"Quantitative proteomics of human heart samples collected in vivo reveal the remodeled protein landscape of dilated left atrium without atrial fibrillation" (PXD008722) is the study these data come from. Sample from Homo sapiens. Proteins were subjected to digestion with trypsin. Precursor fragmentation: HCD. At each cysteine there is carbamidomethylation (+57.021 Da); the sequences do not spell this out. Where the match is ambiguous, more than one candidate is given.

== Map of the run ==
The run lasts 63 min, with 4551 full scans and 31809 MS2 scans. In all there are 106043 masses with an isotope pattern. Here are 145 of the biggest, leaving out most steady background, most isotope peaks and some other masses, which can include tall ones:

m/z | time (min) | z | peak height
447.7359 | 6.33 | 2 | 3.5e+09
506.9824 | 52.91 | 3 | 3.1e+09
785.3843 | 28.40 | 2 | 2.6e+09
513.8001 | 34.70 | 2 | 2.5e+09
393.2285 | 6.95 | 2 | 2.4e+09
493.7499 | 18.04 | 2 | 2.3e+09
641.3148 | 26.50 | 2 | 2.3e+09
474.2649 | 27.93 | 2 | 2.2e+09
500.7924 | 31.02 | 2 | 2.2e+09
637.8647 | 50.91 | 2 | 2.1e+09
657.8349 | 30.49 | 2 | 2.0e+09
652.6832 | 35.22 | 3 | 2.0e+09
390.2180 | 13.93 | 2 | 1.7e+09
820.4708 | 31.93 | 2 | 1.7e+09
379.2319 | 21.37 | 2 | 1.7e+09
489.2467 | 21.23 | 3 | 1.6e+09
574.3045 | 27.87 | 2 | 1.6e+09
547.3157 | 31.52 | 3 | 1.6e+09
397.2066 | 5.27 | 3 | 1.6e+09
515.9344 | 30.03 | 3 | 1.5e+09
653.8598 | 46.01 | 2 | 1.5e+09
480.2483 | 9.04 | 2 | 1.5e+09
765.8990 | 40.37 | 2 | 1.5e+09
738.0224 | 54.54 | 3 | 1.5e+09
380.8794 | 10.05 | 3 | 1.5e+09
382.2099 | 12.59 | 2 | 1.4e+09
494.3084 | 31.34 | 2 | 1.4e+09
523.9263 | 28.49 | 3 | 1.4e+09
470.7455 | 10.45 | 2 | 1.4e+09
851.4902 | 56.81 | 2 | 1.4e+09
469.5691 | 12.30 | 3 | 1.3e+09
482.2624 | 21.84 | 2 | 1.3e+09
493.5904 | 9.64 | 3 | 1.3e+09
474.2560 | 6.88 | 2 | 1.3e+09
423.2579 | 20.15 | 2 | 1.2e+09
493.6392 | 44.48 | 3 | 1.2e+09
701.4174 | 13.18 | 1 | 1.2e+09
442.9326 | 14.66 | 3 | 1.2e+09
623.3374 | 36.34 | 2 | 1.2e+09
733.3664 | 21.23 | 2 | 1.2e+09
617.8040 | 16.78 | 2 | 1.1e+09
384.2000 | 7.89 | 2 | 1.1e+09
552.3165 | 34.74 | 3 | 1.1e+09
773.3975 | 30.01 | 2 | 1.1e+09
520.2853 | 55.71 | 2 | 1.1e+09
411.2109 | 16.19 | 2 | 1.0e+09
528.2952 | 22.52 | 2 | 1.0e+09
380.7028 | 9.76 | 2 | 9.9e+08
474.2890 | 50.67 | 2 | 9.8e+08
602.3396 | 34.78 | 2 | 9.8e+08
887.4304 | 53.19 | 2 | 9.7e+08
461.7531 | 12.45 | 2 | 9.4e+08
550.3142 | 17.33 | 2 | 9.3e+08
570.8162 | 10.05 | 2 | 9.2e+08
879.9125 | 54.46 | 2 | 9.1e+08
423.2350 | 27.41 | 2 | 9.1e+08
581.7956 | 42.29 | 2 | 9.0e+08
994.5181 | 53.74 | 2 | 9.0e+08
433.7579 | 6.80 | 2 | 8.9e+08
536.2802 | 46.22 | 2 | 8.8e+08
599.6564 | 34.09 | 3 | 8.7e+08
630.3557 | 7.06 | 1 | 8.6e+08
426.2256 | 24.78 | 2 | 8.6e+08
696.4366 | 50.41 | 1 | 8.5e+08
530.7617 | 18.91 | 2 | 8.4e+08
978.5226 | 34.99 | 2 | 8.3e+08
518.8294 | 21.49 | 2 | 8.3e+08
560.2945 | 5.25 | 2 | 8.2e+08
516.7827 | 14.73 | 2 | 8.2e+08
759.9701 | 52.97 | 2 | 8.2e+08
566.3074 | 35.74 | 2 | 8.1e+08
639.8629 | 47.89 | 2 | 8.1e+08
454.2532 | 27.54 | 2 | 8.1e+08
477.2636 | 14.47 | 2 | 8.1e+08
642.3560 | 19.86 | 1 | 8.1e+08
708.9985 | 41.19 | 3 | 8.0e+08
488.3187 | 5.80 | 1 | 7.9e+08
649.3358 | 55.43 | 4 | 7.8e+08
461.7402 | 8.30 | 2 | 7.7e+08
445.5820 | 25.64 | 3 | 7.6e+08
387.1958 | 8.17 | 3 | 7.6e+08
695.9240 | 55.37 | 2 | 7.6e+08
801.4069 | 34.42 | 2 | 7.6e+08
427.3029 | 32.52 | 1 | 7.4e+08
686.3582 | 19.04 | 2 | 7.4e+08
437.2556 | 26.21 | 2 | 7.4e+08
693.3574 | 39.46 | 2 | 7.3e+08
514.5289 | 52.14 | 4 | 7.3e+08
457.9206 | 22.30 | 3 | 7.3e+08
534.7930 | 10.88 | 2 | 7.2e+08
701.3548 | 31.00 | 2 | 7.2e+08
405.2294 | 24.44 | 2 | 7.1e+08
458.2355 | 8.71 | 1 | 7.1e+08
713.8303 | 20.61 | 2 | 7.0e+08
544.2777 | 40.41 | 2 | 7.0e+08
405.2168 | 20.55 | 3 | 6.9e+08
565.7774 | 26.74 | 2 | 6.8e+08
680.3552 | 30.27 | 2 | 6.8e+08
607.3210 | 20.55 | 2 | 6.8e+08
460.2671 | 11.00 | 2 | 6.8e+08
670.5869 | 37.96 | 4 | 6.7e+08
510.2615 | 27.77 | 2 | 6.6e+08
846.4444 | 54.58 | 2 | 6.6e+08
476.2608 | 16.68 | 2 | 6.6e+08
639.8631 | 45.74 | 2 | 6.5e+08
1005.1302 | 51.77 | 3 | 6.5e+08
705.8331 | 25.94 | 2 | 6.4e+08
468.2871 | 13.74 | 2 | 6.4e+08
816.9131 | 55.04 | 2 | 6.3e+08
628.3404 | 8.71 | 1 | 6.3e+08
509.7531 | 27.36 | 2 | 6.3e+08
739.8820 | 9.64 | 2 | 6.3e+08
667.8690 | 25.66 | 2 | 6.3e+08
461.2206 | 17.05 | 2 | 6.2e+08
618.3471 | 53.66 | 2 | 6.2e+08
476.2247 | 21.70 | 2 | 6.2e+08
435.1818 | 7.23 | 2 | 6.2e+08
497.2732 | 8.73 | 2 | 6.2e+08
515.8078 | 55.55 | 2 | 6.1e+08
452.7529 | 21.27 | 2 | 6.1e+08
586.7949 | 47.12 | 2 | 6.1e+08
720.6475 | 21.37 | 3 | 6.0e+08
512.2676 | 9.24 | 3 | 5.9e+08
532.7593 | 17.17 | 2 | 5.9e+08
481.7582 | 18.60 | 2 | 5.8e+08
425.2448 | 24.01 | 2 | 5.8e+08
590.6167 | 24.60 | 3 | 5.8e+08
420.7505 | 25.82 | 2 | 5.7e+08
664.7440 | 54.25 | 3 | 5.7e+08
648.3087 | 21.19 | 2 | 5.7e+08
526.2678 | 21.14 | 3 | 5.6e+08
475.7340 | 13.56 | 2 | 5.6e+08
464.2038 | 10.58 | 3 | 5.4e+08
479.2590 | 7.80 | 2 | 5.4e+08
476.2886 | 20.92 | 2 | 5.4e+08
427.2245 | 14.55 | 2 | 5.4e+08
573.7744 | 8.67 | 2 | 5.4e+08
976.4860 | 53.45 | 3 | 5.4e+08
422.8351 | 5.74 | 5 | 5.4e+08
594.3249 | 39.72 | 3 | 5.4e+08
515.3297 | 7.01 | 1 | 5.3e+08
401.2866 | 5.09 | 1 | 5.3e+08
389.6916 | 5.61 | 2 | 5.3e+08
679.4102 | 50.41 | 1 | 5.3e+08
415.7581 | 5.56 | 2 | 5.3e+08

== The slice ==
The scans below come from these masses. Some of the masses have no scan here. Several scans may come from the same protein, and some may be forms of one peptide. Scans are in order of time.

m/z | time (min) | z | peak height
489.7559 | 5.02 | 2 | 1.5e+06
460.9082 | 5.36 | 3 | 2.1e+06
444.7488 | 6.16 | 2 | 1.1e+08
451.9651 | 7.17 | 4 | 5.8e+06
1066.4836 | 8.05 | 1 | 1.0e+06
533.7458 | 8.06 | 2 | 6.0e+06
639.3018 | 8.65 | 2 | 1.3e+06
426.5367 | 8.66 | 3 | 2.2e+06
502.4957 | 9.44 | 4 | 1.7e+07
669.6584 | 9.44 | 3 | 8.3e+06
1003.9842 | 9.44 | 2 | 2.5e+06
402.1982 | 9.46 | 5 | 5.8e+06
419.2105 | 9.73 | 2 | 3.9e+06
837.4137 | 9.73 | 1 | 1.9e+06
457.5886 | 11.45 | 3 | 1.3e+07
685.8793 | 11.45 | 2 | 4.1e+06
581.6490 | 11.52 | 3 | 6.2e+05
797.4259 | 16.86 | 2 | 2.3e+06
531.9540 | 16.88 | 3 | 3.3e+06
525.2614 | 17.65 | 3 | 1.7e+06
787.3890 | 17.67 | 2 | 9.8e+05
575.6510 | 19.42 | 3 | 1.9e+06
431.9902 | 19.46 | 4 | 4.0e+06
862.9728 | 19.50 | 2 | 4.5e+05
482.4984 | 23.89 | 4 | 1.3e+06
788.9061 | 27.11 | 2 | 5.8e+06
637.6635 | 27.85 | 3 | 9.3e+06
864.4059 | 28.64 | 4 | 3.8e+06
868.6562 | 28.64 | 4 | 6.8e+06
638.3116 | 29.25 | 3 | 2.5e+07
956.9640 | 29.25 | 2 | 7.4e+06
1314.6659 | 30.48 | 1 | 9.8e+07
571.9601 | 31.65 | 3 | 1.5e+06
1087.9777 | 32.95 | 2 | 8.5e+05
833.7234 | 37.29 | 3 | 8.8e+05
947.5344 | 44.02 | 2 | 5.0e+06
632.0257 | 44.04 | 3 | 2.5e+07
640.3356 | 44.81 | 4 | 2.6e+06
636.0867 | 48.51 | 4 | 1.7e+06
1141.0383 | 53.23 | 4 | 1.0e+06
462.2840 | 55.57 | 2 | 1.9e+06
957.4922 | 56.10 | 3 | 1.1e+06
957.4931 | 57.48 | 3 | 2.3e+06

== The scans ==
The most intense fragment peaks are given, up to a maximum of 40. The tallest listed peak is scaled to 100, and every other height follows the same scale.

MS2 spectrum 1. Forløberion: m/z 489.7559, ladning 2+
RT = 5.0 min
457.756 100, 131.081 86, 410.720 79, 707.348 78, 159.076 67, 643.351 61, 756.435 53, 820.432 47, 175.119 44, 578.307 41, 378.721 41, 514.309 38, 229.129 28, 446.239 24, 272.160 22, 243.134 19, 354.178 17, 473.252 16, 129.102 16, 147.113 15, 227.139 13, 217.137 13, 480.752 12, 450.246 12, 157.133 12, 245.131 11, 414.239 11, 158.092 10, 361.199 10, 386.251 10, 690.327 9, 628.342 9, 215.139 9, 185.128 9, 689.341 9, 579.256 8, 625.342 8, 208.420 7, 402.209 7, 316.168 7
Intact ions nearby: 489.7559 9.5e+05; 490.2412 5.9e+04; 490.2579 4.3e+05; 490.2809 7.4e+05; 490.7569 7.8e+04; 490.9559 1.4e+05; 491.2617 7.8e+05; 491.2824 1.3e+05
Assigned peaks: y1-H2O (129.102); a2 (131.081); y1 (147.113); AL-CO internal (157.133); b2 (159.076); AL internal (185.128); LE-CO internal (215.139); LE internal (243.134); b3 (272.160); y5++ (354.178); y6-CH4SO++ (378.721); y3-CH4SO (386.251); y6-NH3++ (402.209); y6++ (410.720); y7-CH4SO++ (414.239); y7++ (446.239); y3 (450.246); prec-CH4SO++ (457.756); prec-H2O++ (480.752); y4-CH4SO (514.309); y4 (578.307); y5-CH4SO (643.351); y5-H2O (689.341); y5-NH3 (690.327); y5 (707.348); y6-CH4SO (756.435); y6 (820.432)
Call: SALEQM[Oxidation]RK
Posterior probability: 99%
From: Cytoplasmic dynein 1 heavy chain 1 (DYNC1H1, Q14204)

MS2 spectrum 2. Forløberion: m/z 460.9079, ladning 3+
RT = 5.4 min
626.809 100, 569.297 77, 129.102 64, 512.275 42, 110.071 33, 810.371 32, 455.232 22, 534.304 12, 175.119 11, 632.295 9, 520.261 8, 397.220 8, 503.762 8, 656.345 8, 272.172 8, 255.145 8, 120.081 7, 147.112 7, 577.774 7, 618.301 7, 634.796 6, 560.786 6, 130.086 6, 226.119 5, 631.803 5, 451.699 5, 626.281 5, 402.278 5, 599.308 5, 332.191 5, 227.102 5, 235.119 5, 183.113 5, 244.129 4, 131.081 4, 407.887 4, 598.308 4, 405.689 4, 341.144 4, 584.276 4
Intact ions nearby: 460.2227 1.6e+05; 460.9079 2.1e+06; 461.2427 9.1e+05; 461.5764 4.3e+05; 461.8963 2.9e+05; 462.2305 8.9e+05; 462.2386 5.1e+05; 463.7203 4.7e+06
Assigned peaks: y1 (175.119); b2-H2O (226.119); b2-NH3 (227.102); b2 (244.129); y2-NH3 (255.145); y2 (272.172); b3-NH3 (341.144); y9-NH3++ (503.762); y9++ (512.275); y10-NH3++ (560.786); y10++ (569.297); y11-NH3++ (618.301); y11++ (626.809); y6 (656.345)
Call: KDNPNRGNVNPR
Posterior probability: 99%
From: Actin-binding protein WASF2 (WASF2, Q9Y6W5)

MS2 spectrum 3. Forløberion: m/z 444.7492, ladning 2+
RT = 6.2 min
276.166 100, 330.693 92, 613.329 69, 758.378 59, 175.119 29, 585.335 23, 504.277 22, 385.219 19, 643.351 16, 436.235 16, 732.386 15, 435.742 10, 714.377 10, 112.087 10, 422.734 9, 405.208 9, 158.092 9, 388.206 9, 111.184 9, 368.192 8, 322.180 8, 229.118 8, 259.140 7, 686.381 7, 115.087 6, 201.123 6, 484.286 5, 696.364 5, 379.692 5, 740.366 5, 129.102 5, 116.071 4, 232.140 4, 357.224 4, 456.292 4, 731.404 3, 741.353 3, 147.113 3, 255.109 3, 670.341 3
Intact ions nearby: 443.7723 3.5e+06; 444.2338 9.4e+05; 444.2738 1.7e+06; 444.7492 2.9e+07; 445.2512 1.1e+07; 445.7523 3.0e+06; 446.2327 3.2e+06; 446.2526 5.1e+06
Assigned peaks: immonium R-NH3 (112.087); y1-NH3 (158.092); y1 (175.119); a2 (201.123); b2 (229.118); y2-NH3 (259.140); y2 (276.166); y5-NH3++ (322.180); y5++ (330.693); a3 (357.224); b3-NH3 (368.192); y6-NH3++ (379.692); b3 (385.219); y6++ (388.206); y3 (405.208); prec-H2O++ (435.742); prec-NH3++ (436.235); a4 (456.292); b4 (484.286); y4 (504.277); a5 (585.335); b5 (613.329); y5-NH3 (643.351); a6 (686.381); b6-H2O (696.364); b6 (714.377); y6-NH3 (758.378)
Call: IDRVETR
Posterior probability: 99%
From: Cytoplasmic dynein 1 heavy chain 1 (DYNC1H1, Q14204)

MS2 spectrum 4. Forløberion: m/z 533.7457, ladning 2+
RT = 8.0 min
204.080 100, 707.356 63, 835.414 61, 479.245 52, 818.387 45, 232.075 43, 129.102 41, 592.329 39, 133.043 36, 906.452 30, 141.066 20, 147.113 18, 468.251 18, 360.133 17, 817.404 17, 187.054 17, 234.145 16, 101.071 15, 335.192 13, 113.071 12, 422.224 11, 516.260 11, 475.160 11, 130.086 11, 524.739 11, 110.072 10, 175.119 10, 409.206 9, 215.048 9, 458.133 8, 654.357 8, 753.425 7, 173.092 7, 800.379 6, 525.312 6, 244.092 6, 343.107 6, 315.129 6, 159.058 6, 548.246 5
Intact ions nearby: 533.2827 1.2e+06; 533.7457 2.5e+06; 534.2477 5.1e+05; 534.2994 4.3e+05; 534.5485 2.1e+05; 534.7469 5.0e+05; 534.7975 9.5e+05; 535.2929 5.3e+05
Assigned peaks: immonium Q (101.071); y1-H2O (129.102); y1-NH3 (130.086); a1 (133.043); y1 (147.113); a2 (204.080); b2 (232.075); y2 (234.145); QD internal (244.092); AQD internal (315.129); y3 (335.192); b3-NH3 (343.107); b3 (360.133); y8-H2O++ (409.206); y4 (422.224); b4-NH3 (458.133); b4 (475.160); y5 (479.245); prec-H2O++ (524.739); y6 (592.329); y7 (707.356); y8-H2O (817.404); y8-NH3 (818.387); y8 (835.414); y9 (906.452)
Call: CAQDLGSTSK
Posterior probability: 99%
From: Talin-2 (TLN2, Q9Y4G6)

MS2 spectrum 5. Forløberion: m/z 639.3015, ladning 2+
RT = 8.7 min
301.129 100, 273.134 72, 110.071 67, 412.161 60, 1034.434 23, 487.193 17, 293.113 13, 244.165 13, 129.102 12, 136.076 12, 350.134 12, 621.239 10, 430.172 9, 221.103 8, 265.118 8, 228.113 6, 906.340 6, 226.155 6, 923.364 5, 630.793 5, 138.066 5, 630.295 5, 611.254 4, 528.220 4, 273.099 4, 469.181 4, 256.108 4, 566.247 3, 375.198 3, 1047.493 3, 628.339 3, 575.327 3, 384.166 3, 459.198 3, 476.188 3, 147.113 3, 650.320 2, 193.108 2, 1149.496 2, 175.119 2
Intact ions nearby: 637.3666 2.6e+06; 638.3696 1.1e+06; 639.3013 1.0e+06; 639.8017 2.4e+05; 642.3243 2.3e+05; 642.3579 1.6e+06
Assigned peaks: y1-H2O (129.102); immonium Y (136.076); y1 (147.113); y2-H2O (226.155); y2 (244.165); b9++ (566.247); prec-H2O++ (630.295); prec-NH3++ (630.793); b7 (906.340); b8 (1034.434)
Call: [Gln->pyro-Glu]-QCYERGEKPK
Posterior probability: 90%
From: Cytoplasmic dynein 1 heavy chain 1 (DYNC1H1, Q14204)

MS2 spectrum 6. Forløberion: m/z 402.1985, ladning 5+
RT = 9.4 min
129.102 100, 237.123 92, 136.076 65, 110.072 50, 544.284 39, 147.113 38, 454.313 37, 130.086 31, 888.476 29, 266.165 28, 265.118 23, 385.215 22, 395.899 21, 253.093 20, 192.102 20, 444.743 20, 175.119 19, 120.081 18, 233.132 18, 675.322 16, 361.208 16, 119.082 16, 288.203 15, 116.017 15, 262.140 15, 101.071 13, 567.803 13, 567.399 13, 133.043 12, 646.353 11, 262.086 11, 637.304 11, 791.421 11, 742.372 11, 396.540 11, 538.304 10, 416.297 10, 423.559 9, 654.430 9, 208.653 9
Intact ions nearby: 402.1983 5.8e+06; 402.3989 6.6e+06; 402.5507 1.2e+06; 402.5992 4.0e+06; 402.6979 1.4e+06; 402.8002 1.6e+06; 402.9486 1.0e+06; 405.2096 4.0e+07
Assigned peaks: immonium H (110.072); y1-H2O (129.102); y1-NH3 (130.086); immonium C(cam) (133.043); immonium Y (136.076); y1 (147.113); a2 (237.123); DH internal (253.093); TC internal (262.086); y2 (262.140); b2 (265.118); y3 (361.208); y10+++ (385.215); y11+++ (423.559); y8++ (444.743); y7 (791.421); y8 (888.476)
Call: TYTCNVDHKPSNTKVDK
Posterior probability: 99%
From: Immunoglobulin heavy constant gamma 2 (IGHG2, P01859) (or a close relative)

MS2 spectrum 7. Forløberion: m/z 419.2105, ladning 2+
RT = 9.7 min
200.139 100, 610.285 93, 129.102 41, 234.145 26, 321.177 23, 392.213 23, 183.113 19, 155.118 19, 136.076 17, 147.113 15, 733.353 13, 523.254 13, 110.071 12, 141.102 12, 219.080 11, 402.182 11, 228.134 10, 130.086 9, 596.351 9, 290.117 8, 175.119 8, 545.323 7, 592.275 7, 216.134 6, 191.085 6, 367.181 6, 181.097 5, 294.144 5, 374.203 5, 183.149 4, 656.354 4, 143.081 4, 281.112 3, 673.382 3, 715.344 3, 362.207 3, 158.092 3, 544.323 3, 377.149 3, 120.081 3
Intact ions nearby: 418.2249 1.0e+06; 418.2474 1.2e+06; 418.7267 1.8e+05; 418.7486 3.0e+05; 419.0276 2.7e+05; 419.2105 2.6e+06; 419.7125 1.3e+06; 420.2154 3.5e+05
Assigned peaks: y1-H2O (129.102); y1-NH3 (130.086); y1 (147.113); SM-CO internal (191.085); a2 (200.139); y2-H2O (216.134); SM internal (219.080); b2 (228.134); y2 (234.145); SMA internal (290.117); y3 (321.177); y4-H2O (374.203); SMAS internal (377.149); y4 (392.213); y5 (523.254); y6-H2O (592.275); y6 (610.285)
Call: NISMASSK
Posterior probability: 99%
From: Talin-2 (TLN2, Q9Y4G6)

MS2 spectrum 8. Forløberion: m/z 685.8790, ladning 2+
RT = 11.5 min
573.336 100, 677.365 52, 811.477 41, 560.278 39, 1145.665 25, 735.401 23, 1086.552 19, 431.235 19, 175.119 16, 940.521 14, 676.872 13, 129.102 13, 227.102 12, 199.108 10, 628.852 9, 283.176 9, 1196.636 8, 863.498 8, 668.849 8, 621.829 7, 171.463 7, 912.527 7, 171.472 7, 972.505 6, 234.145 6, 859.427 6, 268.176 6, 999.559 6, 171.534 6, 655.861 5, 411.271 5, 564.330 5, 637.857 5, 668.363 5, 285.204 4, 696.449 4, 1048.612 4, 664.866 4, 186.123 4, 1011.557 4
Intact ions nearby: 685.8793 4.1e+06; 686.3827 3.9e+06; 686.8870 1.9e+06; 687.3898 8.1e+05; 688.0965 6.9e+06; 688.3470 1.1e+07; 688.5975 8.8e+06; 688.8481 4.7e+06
Assigned peaks: y1 (175.119); b2-NH3 (268.176); b2 (285.204); y4 (431.235); y5 (560.278); y11++ (621.829); prec-H2O++ (676.872); prec-NH3++ (677.365); b6 (696.449); b7 (811.477); y8 (859.427); a8 (912.527); b8 (940.521); y9 (972.505); b9 (1011.557); y10 (1086.552); b11 (1196.636)
Call: KRNLALDEAGQR
Posterior probability: 99%
From: Plasma membrane ascorbate-dependent reductase CYBRD1 (CYBRD1, Q53TN4)
Probably co-isolated: PEPGKKPVSAFSK, charge 2, m/z 686.38; its peaks: b2 (227.102); y2 (234.145); y7 (735.401); y8 (863.498); y10 (1048.612); y11 (1145.665)

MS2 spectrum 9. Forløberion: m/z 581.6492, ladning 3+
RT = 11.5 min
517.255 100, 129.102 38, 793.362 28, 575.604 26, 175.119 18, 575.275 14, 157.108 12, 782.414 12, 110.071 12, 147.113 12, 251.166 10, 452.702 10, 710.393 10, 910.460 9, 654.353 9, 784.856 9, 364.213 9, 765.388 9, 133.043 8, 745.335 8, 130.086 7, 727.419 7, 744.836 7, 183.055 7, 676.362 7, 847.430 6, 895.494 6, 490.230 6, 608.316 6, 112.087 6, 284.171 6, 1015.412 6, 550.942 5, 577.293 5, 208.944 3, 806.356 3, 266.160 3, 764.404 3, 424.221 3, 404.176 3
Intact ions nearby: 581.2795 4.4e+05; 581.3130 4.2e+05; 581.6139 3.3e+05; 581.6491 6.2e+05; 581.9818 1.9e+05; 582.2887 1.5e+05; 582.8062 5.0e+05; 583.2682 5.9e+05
Assigned peaks: immonium H (110.071); b2++ (129.102); y1-NH3 (130.086); y1 (147.113); y2-H2O (266.160); y2 (284.171); b7++ (424.221); y5 (654.353); y6-H2O (764.404); y6-NH3 (765.388); y6 (782.414); b7 (847.430); y7 (895.494)
Call: KKVM[Oxidation]SQEIQEQLHK at M+1
Posterior probability: 90%
From: Cytoplasmic dynein 1 heavy chain 1 (DYNC1H1, Q14204)

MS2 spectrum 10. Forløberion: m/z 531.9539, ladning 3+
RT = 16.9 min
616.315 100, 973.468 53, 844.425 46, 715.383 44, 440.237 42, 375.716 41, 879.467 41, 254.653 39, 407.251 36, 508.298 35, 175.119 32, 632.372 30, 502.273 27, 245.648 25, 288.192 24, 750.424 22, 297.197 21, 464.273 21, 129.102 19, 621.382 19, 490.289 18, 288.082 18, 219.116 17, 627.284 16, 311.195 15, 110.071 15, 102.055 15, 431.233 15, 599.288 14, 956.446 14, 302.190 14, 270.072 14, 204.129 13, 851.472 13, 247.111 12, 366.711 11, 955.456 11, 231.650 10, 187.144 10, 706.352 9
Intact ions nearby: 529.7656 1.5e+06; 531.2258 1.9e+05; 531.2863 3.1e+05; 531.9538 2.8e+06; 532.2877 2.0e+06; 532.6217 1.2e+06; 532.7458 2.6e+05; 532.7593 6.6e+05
Assigned peaks: immonium E (102.055); immonium H (110.071); y1 (175.119); b3++ (204.129); b4-H2O++ (245.648); b4++ (254.653); b5-H2O++ (302.190); b5++ (311.195); b6-H2O++ (366.711); b6++ (375.716); b3 (407.251); b7-H2O++ (431.233); b7++ (440.237); b4-H2O (490.289); y4 (502.273); b4 (508.298); y5-NH3 (599.288); y5 (616.315); b5 (621.382); y6 (715.383); b6 (750.424); y7 (844.425); a7 (851.472); b7 (879.467); y8-H2O (955.456); y8-NH3 (956.446); y8 (973.468)
Call: RLHTLEEVNNNVR
Posterior probability: 99%
From: ADP-ribosylation factor-binding protein GGA3 (GGA3, Q9NZ52)

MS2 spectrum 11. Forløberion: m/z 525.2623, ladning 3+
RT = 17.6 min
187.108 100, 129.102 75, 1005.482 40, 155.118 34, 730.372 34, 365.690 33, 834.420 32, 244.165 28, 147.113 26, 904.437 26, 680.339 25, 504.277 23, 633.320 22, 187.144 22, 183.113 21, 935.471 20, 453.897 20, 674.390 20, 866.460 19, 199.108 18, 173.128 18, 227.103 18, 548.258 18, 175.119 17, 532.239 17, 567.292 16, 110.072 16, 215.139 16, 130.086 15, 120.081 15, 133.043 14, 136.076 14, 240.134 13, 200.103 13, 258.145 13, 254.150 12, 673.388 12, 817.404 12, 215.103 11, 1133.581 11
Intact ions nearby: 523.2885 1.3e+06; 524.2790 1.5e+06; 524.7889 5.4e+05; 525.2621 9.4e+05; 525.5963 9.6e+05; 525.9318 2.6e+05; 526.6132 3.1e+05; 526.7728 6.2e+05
Assigned peaks: y1 (175.119); a2 (187.108); b2 (215.103); y6++ (365.690); y12+++ (453.897); y4 (504.277); y10++ (567.292); y5 (633.320); y12++ (680.339); y6 (730.372); y7 (817.404); y8 (904.437); y9 (1005.482); y10 (1133.581)
Call: DVPEKTSSPEESIR
Posterior probability: 99%
From: Talin-2 (TLN2, Q9Y4G6)

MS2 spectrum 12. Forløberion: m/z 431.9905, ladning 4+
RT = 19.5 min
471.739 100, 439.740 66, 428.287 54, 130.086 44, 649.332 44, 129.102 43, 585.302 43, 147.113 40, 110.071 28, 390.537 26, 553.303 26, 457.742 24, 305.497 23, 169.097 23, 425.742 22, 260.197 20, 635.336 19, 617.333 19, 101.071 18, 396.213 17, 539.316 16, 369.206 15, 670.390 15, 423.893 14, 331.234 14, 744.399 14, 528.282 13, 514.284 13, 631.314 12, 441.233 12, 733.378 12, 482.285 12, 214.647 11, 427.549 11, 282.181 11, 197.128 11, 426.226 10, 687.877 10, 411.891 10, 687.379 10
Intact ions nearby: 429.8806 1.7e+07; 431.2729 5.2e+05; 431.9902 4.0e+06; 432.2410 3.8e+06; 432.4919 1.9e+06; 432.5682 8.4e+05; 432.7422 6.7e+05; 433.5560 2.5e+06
Assigned peaks: immonium Q (101.071); immonium H (110.071); y1-H2O (129.102); y1-NH3 (130.086); y1 (147.113); PA internal (169.097); y4++ (214.647); y2 (260.197); PAL internal (282.181); y3 (331.234); b9+++ (390.537); y4 (428.287); RFH internal (441.233); b7++ (471.739); b8++ (528.282); y5-NH3 (539.316); b9++ (585.302); b10++ (649.332); y6 (670.390); b12++ (733.378)
Call: RM[Oxidation]PTRFHINQPALK
Posterior probability: 99%
From: Outer mitochondrial transmembrane helix translocase (ATAD1, Q8NBU5)

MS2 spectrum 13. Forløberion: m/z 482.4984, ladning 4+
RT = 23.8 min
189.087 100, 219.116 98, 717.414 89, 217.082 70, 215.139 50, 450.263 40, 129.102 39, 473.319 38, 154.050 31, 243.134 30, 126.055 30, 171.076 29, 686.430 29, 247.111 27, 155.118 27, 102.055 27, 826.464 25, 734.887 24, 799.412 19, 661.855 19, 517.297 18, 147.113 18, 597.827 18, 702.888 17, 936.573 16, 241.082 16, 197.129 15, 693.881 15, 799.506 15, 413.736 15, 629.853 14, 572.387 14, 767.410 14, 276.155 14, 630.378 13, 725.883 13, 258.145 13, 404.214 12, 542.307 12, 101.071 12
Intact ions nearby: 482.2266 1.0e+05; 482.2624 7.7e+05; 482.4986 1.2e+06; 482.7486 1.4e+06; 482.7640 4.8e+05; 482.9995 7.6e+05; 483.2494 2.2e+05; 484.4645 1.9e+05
Assigned peaks: immonium Q (101.071); immonium E (102.055); y1-H2O (129.102); y1 (147.113); a2 (189.087); b2 (217.082); y4 (473.319); y9++ (542.307); y5 (572.387); y10-NH3++ (597.827); y11-NH3++ (661.855); y6 (686.430); y12-CH4SO++ (702.888); y12-H2O++ (725.883); y12++ (734.887); y13-CH4SO++ (767.410); y13++ (799.412); y8 (936.573)
Call: SELEEQQM[Oxidation]HLNVGLRK
Posterior probability: 99%
From: Cytoplasmic dynein 1 heavy chain 1 (DYNC1H1, Q14204)

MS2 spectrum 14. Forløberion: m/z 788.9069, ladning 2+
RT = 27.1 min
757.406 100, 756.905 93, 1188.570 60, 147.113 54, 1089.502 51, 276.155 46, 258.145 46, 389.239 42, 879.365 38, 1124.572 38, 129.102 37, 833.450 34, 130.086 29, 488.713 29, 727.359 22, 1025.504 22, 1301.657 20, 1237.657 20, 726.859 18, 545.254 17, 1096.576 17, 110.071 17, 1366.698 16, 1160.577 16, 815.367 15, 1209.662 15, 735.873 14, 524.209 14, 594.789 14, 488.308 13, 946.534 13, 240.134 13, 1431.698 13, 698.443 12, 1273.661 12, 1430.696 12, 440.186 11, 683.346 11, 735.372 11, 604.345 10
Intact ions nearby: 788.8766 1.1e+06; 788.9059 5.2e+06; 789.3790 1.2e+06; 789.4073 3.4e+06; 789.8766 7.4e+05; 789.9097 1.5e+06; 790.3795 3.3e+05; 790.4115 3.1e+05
Assigned peaks: y1-H2O (129.102); y1-NH3 (130.086); y1 (147.113); y2-H2O (258.145); y2 (276.155); y3 (389.239); b7++ (440.186); y4 (488.308); b8++ (488.713); b9++ (545.254); b10++ (594.789); y6 (698.443); prec-CH4SO++ (756.905); prec-CH4SO++ iso1 (757.406); b7-CH4SO (815.367); b7 (879.365); b9-CH4SO (1025.504); b9 (1089.502); b10-CH4SO (1124.572); a10 (1160.577); b10 (1188.570); b11-CH4SO (1237.657); a11 (1273.661); b11 (1301.657); b12-CH4SO (1366.698); b12 (1430.696); b12 iso1 (1431.698)
Call: RYGPM[Oxidation]EEPLVIEK
Posterior probability: 99%
From: Phospholipid hydroperoxide glutathione peroxidase GPX4 (GPX4, P36969)

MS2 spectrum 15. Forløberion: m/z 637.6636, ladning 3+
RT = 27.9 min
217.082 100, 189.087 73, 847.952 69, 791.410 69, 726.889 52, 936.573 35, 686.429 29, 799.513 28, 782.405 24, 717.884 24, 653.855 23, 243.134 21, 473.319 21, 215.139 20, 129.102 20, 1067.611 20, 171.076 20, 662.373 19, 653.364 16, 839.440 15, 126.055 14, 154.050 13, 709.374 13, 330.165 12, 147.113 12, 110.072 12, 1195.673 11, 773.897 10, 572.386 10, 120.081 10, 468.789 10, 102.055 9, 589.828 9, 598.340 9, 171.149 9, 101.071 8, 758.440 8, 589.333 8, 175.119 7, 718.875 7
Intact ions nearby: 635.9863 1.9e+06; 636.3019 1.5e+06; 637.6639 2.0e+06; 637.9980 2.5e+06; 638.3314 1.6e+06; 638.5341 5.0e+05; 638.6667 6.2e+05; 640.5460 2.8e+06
Compared with scan 13, this peptide measures about 16.00 Da lighter. Shared peaks include scan 13's b2, y1, y4, y5, y6 and y8. Shifted by that mass, divided by the ion's charge: that scan's y12++ to 726.889, y13++ to 791.410.
Assigned peaks: immonium Q (101.071); immonium E (102.055); immonium H (110.072); y1-H2O (129.102); y1 (147.113); a2 (189.087); EL-CO internal (215.139); b2 (217.082); EL internal (243.134); b3 (330.165); y8++ (468.789); y4 (473.319); y5 (572.386); y10-NH3++ (589.828); y10++ (598.340); y11-NH3++ (653.855); y11++ (662.373); y6 (686.429); y12-H2O++ (717.884); y12++ (726.889); y13-H2O++ (782.405); y13++ (791.410); y7 (799.513); y14-NH3++ (839.440); y14++ (847.952); y8 (936.573); y9 (1067.611); y10 (1195.673)
Call: SELEEQQMHLNVGLRK
Posterior probability: 99%
From: Cytoplasmic dynein 1 heavy chain 1 (DYNC1H1, Q14204)

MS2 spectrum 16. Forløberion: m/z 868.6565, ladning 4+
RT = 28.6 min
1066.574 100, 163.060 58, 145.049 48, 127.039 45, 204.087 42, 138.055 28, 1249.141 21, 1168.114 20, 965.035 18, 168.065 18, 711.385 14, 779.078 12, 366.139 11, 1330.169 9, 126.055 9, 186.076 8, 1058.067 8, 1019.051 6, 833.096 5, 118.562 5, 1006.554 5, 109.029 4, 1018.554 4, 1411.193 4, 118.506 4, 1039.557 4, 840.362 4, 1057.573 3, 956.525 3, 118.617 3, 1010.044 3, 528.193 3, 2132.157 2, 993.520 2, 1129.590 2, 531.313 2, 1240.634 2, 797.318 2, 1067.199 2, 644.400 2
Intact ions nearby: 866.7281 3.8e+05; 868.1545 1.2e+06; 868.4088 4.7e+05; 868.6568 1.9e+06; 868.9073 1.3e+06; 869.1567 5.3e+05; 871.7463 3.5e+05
Assigned peaks: none made
Call: not identified

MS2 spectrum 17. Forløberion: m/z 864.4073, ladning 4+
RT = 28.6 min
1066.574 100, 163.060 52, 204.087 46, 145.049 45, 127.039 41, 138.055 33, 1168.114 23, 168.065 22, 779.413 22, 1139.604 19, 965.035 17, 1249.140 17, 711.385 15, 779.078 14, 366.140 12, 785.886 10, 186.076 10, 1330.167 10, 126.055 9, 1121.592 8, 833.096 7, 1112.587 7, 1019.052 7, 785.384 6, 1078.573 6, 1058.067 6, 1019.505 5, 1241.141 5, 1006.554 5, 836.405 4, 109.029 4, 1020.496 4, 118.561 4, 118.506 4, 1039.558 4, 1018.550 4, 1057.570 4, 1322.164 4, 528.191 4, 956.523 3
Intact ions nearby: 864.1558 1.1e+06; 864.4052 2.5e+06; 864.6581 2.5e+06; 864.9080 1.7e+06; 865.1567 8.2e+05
Assigned peaks: none made
Call: unknown

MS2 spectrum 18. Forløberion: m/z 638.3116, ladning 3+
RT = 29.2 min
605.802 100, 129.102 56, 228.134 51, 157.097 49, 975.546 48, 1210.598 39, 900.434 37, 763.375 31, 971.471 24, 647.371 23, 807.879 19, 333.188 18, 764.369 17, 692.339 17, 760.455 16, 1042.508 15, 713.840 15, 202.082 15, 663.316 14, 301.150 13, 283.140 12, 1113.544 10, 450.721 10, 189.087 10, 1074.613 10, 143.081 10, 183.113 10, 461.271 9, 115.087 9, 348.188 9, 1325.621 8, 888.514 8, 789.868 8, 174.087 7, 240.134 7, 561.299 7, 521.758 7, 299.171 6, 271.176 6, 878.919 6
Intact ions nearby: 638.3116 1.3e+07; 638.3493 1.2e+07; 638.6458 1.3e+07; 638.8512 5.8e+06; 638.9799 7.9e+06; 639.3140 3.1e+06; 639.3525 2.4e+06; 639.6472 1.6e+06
Assigned peaks: AA-CO internal (115.087); a2 (129.102); AA internal (143.081); b2 (157.097); ST internal (189.087); b3 (228.134); PAA internal (240.134); a4 (271.176); b4 (299.171); y3 (333.188); y8++ (450.721); y10++ (521.758); y5 (561.299); y12++ (605.802); y13++ (663.316); y6 (692.339); y14++ (713.840); y7 (763.375); y15++ (764.369); y16++ (807.879); y18++ (878.919); y8 (900.434); y9 (971.471); y10 (1042.508); y11 (1113.544); y12 (1210.598); y13 (1325.621)
Call: GVAASTTDPAAAHAMLDSAR
Posterior probability: 99%
From: Talin-2 (TLN2, Q9Y4G6)
Probably co-isolated: NSVSQISVLSGGK, charge 2, m/z 638.35; its peaks: b2 (202.082); b3 (301.150); y4 (348.188); y5 (461.271); y7 (647.371); y8 (760.455); y9 (888.514); y10 (975.546); y11 (1074.613)

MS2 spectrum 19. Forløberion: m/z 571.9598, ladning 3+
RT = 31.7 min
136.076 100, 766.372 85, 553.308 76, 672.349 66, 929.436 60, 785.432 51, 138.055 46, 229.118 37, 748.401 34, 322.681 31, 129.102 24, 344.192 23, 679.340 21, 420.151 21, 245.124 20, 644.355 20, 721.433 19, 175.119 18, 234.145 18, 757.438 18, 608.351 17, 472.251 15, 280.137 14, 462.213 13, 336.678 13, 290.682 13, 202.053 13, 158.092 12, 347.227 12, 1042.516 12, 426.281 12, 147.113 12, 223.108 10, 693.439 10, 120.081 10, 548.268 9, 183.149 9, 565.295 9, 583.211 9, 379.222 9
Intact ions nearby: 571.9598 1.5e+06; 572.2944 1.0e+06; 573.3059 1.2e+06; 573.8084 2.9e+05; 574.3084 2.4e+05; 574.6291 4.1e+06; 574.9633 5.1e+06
Assigned peaks: y1-H2O (129.102); immonium Y (136.076); y1 (147.113); y2 (234.145); b5++ (280.137); b6++ (336.678); y3 (347.227); SNW[Dioxidation] internal (420.151); b4 (462.213); y4-NH3 (548.268); y4 (565.295); YSNW[Dioxidation] internal (583.211); b6-CH4SO (608.351); a6 (644.355); b6 (672.349); y5 (679.340); b7-CH4SO (721.433); y12++ (748.401); a7 (757.438); y6 (766.372); b7 (785.432); y7 (929.436); y8 (1042.516)
Call: AM[Oxidation]SRPILYSNW[Dioxidation]LSK
Posterior probability: 90%
From: Cytoplasmic dynein 1 heavy chain 1 (DYNC1H1, Q14204)

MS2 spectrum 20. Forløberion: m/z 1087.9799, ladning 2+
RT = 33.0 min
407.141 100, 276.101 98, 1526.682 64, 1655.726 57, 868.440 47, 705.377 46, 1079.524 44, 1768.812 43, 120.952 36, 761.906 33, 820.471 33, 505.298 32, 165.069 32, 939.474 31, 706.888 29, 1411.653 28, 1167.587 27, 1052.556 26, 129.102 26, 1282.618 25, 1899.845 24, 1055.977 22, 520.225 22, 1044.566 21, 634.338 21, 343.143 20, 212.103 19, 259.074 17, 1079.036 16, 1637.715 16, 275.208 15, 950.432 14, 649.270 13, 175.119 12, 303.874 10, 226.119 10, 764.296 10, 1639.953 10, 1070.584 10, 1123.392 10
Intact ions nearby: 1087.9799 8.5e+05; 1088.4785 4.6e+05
Assigned peaks: y1-H2O (129.102); b2-CH4SO (212.103); b2-NH3 (259.074); y2 (275.208); b2 (276.101); b3-CH4SO (343.143); b3 (407.141); y4 (505.298); b4 (520.225); y5 (634.338); b5 (649.270); y6 (705.377); b6 (764.296); y7 (868.440); y8 (939.474); y16++ (950.432); y9 (1052.556); prec-CH4SO++ (1055.977); b9 (1123.392); y10 (1167.587); y11 (1282.618); y12 (1411.653); y13 (1526.682); y14-H2O (1637.715); y14 (1655.726); y15 (1768.812); y16 (1899.845)
Call: M[Oxidation]QMLEDEDDLAYAETEKK
Posterior probability: 99%
From: Cytoplasmic dynein 1 heavy chain 1 (DYNC1H1, Q14204)

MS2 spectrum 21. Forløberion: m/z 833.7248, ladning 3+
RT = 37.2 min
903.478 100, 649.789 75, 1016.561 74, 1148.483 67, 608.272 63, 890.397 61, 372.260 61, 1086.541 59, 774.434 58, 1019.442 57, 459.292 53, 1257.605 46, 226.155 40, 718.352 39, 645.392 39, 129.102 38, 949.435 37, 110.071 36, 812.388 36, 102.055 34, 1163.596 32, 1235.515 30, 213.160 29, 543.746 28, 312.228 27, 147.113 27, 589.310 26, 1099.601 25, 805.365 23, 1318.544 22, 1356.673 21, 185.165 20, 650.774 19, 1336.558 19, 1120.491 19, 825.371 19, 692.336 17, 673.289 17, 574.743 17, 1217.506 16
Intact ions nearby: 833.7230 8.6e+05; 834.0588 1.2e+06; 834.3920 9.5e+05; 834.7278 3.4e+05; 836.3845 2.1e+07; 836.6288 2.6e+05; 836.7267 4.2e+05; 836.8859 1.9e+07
Assigned peaks: immonium E (102.055); y1-H2O (129.102); y1 (147.113); PK internal (226.155); y3 (372.260); y4 (459.292); b10++ (574.743); b5 (589.310); y6 (645.392); b6 (718.352); y7 (774.434); prec-CH4SO+++ (812.388); b8 (890.397); y8 (903.478); y9 (1016.561); b9 (1019.442); y10-CH4SO (1099.601); a10 (1120.491); b10 (1148.483); y10 (1163.596); b11-H2O (1217.506); b11 (1235.515); b12-H2O (1318.544); b12 (1336.558)
Call: DRFGLEGDEESTM[Oxidation]LEESVSPKK
Posterior probability: 99%
From: Talin-2 (TLN2, Q9Y4G6)

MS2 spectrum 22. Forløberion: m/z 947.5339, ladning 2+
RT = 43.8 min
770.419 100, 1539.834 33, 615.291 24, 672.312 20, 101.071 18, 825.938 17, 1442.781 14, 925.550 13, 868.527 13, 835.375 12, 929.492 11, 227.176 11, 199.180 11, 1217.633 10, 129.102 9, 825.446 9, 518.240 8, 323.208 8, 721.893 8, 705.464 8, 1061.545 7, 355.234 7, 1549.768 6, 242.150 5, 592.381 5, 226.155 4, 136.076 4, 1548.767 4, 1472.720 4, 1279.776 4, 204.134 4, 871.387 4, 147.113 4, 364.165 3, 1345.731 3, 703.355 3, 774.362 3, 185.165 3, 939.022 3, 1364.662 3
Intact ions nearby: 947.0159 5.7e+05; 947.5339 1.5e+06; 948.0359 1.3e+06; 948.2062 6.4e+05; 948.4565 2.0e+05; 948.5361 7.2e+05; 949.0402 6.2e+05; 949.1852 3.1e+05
Assigned peaks: immonium Q (101.071); y1-H2O (129.102); immonium Y (136.076); y1 (147.113); a2 (199.180); y2 (204.134); PK internal (226.155); b2 (227.176); LQ internal (242.150); PPK internal (323.208); b3 (355.234); y3 (364.165); y5 (518.240); PPKGVL internal (592.381); y6 (615.291); y7 (672.312); y14++ (721.893); y15++ (770.419); y16-NH3++ (825.938); y8 (835.375); prec-NH3++ (939.022); y10 (1061.545); y12 (1217.633); b12 (1279.776); y13 (1345.731); y14 (1442.781); y15 (1539.834)
Call: LLQPPKGVLLYGPPGCGK
Posterior probability: 99%
From: Outer mitochondrial transmembrane helix translocase (ATAD1, Q8NBU5)

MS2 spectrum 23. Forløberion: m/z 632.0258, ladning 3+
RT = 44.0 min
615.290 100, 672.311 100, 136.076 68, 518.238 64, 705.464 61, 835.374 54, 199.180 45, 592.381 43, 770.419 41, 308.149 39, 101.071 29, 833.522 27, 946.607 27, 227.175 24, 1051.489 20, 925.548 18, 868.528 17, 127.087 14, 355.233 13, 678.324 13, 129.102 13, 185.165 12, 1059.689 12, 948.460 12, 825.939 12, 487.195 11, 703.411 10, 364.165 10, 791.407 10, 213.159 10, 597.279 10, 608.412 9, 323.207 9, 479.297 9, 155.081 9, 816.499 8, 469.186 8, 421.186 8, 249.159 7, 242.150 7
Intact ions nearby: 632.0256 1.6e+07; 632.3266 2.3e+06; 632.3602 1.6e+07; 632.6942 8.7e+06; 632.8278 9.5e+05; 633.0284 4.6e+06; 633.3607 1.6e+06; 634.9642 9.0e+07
Same neutral mass as scan 22, in a different charge state and at about the same time. Shared peaks include scan 22's b2, b3, y3, y5, y6, y7, y8 and y15++.
Assigned peaks: immonium Q (101.071); GP-CO internal (127.087); y1-H2O (129.102); immonium Y (136.076); GP internal (155.081); VL-CO internal (185.165); a2 (199.180); VL internal (213.159); b2 (227.175); LQ internal (242.150); y6++ (308.149); PPK internal (323.207); b3 (355.233); y3 (364.165); y4 (421.186); PPGCG internal (469.186); PPKGV internal (479.297); y5 (518.238); PPKGVL internal (592.381); PKGVLL internal (608.412); y6 (615.290); y7 (672.311); y15++ (770.419); b8-NH3 (816.499); y16-NH3++ (825.939); b8 (833.522); y8 (835.374); b9 (946.607); y9 (948.460); b10 (1059.689)
Call: LLQPPKGVLLYGPPGCGK
Posterior probability: 99%
From: Outer mitochondrial transmembrane helix translocase (ATAD1, Q8NBU5)

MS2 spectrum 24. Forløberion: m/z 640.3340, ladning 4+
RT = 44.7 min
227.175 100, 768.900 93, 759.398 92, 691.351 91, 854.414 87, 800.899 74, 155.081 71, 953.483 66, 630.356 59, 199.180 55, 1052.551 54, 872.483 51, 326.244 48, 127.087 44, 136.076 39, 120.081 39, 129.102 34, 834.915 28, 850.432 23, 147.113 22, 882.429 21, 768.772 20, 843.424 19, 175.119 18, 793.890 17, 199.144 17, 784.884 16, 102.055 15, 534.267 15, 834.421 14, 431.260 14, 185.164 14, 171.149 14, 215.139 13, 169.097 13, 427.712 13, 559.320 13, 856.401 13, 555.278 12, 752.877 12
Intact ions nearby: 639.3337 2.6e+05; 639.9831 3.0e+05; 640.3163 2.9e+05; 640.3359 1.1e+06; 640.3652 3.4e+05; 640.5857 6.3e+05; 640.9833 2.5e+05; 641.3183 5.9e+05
Assigned peaks: immonium E (102.055); y1-H2O (129.102); y1 (147.113); y4 (431.260); y5 (559.320); y6 (630.356); y7 (759.398); b14-H2O++ (784.884); b14++ (793.890); b15-H2O++ (834.421); b15-NH3++ (834.915); b15++ (843.424); y8 (872.483)
Call: QM[Oxidation]SVKEDLDKVEPAVIEAQNAVK at M+1
Posterior probability: 85%
From: Cytoplasmic dynein 1 heavy chain 1 (DYNC1H1, Q14204)

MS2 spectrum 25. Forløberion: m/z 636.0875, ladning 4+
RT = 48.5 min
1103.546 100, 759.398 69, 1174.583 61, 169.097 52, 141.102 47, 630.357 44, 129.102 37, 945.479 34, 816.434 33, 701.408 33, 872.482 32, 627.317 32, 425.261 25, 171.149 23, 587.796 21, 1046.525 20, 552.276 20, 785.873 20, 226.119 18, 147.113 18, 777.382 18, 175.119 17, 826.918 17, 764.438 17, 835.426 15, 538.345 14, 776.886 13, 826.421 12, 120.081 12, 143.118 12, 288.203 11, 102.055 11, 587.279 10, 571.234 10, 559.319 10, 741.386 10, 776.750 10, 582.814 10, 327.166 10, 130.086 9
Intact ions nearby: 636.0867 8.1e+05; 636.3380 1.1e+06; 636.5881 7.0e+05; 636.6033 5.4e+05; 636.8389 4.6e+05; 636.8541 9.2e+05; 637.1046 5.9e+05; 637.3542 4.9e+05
Assigned peaks: immonium E (102.055); y1-H2O (129.102); y1-NH3 (130.086); y1 (147.113); y5 (559.319); b10++ (587.796); y6 (630.357); y7-H2O (741.386); y7 (759.398); b14-H2O++ (776.886); b14-NH3++ (777.382); b15-H2O++ (826.421); b15-NH3++ (826.918); b15++ (835.426); y8 (872.482); b10 (1174.583)
Call: QMSVKEDLDKVEPAVIEAQNAVK
Posterior probability: 90%
From: Cytoplasmic dynein 1 heavy chain 1 (DYNC1H1, Q14204)

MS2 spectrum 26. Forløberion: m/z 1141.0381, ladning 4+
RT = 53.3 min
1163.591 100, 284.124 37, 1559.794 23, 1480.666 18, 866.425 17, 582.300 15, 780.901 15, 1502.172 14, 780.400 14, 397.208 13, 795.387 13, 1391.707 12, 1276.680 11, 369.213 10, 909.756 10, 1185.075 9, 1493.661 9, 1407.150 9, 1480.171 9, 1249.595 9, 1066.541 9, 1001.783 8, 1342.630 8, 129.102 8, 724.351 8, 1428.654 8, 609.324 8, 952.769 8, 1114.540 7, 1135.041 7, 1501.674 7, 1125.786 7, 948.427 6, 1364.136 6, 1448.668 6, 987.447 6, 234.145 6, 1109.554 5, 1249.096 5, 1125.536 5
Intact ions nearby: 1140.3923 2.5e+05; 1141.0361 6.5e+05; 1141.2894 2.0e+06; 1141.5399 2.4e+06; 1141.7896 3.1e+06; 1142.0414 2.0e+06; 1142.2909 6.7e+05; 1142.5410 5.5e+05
Assigned peaks: none made
Call: unknown

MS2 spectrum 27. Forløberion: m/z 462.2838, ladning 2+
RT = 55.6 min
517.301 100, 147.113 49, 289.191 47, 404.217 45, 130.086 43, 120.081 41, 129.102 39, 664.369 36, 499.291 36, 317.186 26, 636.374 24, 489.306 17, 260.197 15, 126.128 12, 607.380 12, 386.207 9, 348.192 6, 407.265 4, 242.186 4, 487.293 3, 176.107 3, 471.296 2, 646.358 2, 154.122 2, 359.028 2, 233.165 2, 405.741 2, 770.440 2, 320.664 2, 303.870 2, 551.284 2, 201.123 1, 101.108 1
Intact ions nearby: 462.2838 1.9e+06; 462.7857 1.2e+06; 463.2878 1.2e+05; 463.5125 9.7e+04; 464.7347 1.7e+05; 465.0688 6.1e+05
Assigned peaks: immonium K (101.108); immonium F (120.081); y1-H2O (129.102); y1-NH3 (130.086); y1 (147.113); SI internal (201.123); y2-H2O (242.186); y2 (260.197); a3 (289.191); b3 (317.186); SIF internal (348.192); b4-H2O (386.207); b4 (404.217); y3 (407.265); a5 (489.306); b5-H2O (499.291); b5 (517.301); y5 (607.380); a6 (636.374); b6-H2O (646.358); b6 (664.369)
Call: TSKSIFLK
Posterior probability: 95%
From: Breast cancer type 2 susceptibility protein (BRCA2, P51587)

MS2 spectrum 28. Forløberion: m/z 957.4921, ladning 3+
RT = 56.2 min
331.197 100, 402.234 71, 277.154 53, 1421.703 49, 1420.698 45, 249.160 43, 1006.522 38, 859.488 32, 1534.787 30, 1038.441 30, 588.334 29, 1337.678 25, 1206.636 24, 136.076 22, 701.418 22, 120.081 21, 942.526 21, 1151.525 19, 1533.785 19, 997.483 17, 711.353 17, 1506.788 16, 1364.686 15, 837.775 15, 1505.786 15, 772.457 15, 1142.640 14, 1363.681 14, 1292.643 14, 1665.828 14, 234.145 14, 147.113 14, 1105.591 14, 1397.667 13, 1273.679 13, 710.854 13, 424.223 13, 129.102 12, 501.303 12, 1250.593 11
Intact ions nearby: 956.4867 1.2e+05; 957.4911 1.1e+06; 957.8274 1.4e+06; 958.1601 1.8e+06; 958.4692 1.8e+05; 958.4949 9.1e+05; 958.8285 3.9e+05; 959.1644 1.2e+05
Assigned peaks: immonium F (120.081); y1-H2O (129.102); immonium Y (136.076); y1 (147.113); y2 (234.145); a2 (249.160); b2 (277.154); y3 (331.197); y4 (402.234); b3 (424.223); y5 (501.303); y6 (588.334); y7 (701.418); b12++ (710.854); b12++ iso1 (711.353); y8 (772.457); y9 (859.488); y10-CH4SO (942.526); b17-H2O++ (997.483); y10 (1006.522); y11 (1105.591); y12-CH4SO (1142.640); y12 (1206.636); y13-CH4SO (1273.679); b10 (1292.643); y13 (1337.678); b11 (1363.681); b11 iso1 (1364.686); b12 (1420.698); b12 iso1 (1421.703); a13 (1505.786); a13 iso1 (1506.788); b13 (1533.785); b13 iso1 (1534.787)
Call: IYFPIRDSWNAGIMTVM[Oxidation]SALSVAPSK
Posterior probability: 99%
From: MICOS complex subunit MIC13 (MICOS13, Q5XKP0)

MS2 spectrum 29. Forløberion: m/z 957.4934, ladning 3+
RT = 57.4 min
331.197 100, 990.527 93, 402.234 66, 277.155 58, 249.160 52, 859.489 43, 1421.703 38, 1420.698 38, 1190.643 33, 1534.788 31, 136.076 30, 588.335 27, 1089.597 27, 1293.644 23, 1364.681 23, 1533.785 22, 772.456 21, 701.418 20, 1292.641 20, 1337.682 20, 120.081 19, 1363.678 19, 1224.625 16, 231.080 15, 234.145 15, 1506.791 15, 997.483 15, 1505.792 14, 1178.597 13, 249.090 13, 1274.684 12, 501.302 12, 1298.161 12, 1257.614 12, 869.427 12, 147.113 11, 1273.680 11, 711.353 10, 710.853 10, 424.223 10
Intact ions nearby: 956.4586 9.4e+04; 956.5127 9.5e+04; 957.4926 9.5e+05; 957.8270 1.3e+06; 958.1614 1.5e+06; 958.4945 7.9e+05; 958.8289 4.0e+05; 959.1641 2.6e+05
The same precursor as scan 28. A modification may sit on another residue here, which would move the fragments between the two sites. Shared peaks include scan 28's y3, y4, y5, y6, y7, y8, y9 and y13.
Assigned peaks: immonium F (120.081); immonium Y (136.076); y1 (147.113); M[Oxidation]T-H2O internal (231.080); y2 (234.145); M[Oxidation]T internal (249.090); a2 (249.160); b2 (277.155); y3 (331.197); y4 (402.234); b3 (424.223); y5 (501.302); y6 (588.335); y7 (701.418); b12++ (710.853); b12++ iso1 (711.353); y8 (772.456); y9 (859.489); y10 (990.527); b17-H2O++ (997.483); y11 (1089.597); b9 (1178.597); y12 (1190.643); y13-CH4SO (1273.680); y13-CH4SO iso1 (1274.684); b10 (1292.641); b10 iso1 (1293.644); y13 (1337.682); b11 (1363.678); b11 iso1 (1364.681); b12 (1420.698); b12 iso1 (1421.703); a13 (1505.792); a13 iso1 (1506.791); b13 (1533.785); b13 iso1 (1534.788)
Call: IYFPIRDSWNAGIM[Oxidation]TVMSALSVAPSK
Posterior probability: 99%
From: MICOS complex subunit MIC13 (MICOS13, Q5XKP0)

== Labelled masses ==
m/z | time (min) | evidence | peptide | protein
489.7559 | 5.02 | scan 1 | SALEQM[Oxidation]RK | DYNC1H1
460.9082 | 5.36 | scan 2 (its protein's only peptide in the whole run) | KDNPNRGNVNPR | WASF2 (rests on one peptide)
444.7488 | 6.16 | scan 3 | IDRVETR | DYNC1H1
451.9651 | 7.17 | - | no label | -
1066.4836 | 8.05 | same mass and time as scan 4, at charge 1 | CAQDLGSTSK | TLN2
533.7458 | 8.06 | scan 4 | CAQDLGSTSK | TLN2
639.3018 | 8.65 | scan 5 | [Gln->pyro-Glu]-QCYERGEKPK | DYNC1H1
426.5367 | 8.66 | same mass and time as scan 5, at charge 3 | [Gln->pyro-Glu]-QCYERGEKPK | DYNC1H1
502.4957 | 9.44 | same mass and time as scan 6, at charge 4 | TYTCNVDHKPSNTKVDK | IGHG2 (or a close relative)
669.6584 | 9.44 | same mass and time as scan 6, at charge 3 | TYTCNVDHKPSNTKVDK | IGHG2 (or a close relative)
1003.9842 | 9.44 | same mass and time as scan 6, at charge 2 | TYTCNVDHKPSNTKVDK | IGHG2 (or a close relative)
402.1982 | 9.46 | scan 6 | TYTCNVDHKPSNTKVDK | IGHG2 (or a close relative)
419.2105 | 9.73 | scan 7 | NISMASSK | TLN2
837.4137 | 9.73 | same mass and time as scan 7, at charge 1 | NISMASSK | TLN2
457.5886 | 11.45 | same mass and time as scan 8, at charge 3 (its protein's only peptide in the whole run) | KRNLALDEAGQR | CYBRD1 (rests on one peptide)
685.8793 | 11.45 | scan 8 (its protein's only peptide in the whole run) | KRNLALDEAGQR | CYBRD1 (rests on one peptide)
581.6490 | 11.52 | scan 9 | KKVM[Oxidation]SQEIQEQLHK at M+1 | DYNC1H1
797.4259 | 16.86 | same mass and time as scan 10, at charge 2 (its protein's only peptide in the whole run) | RLHTLEEVNNNVR | GGA3 (rests on one peptide)
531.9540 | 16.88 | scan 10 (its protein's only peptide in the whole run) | RLHTLEEVNNNVR | GGA3 (rests on one peptide)
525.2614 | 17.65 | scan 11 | DVPEKTSSPEESIR | TLN2
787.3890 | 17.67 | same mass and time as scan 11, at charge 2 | DVPEKTSSPEESIR | TLN2
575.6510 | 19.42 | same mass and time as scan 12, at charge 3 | RM[Oxidation]PTRFHINQPALK | ATAD1
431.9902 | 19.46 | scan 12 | RM[Oxidation]PTRFHINQPALK | ATAD1
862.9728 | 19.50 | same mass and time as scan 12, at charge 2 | RM[Oxidation]PTRFHINQPALK | ATAD1
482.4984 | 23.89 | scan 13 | SELEEQQM[Oxidation]HLNVGLRK | DYNC1H1
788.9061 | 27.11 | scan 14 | RYGPM[Oxidation]EEPLVIEK | GPX4
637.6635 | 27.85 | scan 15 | SELEEQQMHLNVGLRK | DYNC1H1
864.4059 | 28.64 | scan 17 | no label | -
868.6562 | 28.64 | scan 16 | no label | -
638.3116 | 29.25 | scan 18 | GVAASTTDPAAAHAMLDSAR | TLN2
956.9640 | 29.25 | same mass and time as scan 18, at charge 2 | GVAASTTDPAAAHAMLDSAR | TLN2
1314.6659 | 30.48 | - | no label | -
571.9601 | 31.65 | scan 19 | AM[Oxidation]SRPILYSNW[Dioxidation]LSK | DYNC1H1
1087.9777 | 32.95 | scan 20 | M[Oxidation]QMLEDEDDLAYAETEKK | DYNC1H1
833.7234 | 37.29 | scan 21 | DRFGLEGDEESTM[Oxidation]LEESVSPKK | TLN2
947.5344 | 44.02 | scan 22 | LLQPPKGVLLYGPPGCGK | ATAD1
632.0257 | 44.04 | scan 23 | LLQPPKGVLLYGPPGCGK | ATAD1
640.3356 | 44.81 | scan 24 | QM[Oxidation]SVKEDLDKVEPAVIEAQNAVK at M+1 | DYNC1H1
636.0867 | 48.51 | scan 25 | QMSVKEDLDKVEPAVIEAQNAVK | DYNC1H1
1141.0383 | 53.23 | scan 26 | no label | -
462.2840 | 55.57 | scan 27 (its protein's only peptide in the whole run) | TSKSIFLK | BRCA2 (rests on one peptide)
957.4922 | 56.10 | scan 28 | IYFPIRDSWNAGIMTVM[Oxidation]SALSVAPSK | MICOS13
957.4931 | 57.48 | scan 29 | IYFPIRDSWNAGIM[Oxidation]TVMSALSVAPSK | MICOS13

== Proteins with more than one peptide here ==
- Scans 1, 3, 5, 9, 13, 15, 19, 20, 24 and 25: 8 peptides of Cytoplasmic dynein 1 heavy chain 1 (DYNC1H1, Q14204). These scans cover residues 60-67, 219-228, 557-563, 2866-2879, 3192-3207, 3253-3266, 3275-3297 and 4346-4363 of its 4646 residues.
- Scans 4, 7, 11, 18 and 21: 5 peptides of Talin-2 (TLN2, Q9Y4G6). These scans cover residues 410-431, 1089-1098, 1139-1158, 1309-1316 and 2165-2178 of its 2542 residues.
- Scans 12, 22 and 23: 2 peptides of Outer mitochondrial transmembrane helix translocase (ATAD1, Q8NBU5). These scans cover residues 122-139 and 250-263 of its 361 residues.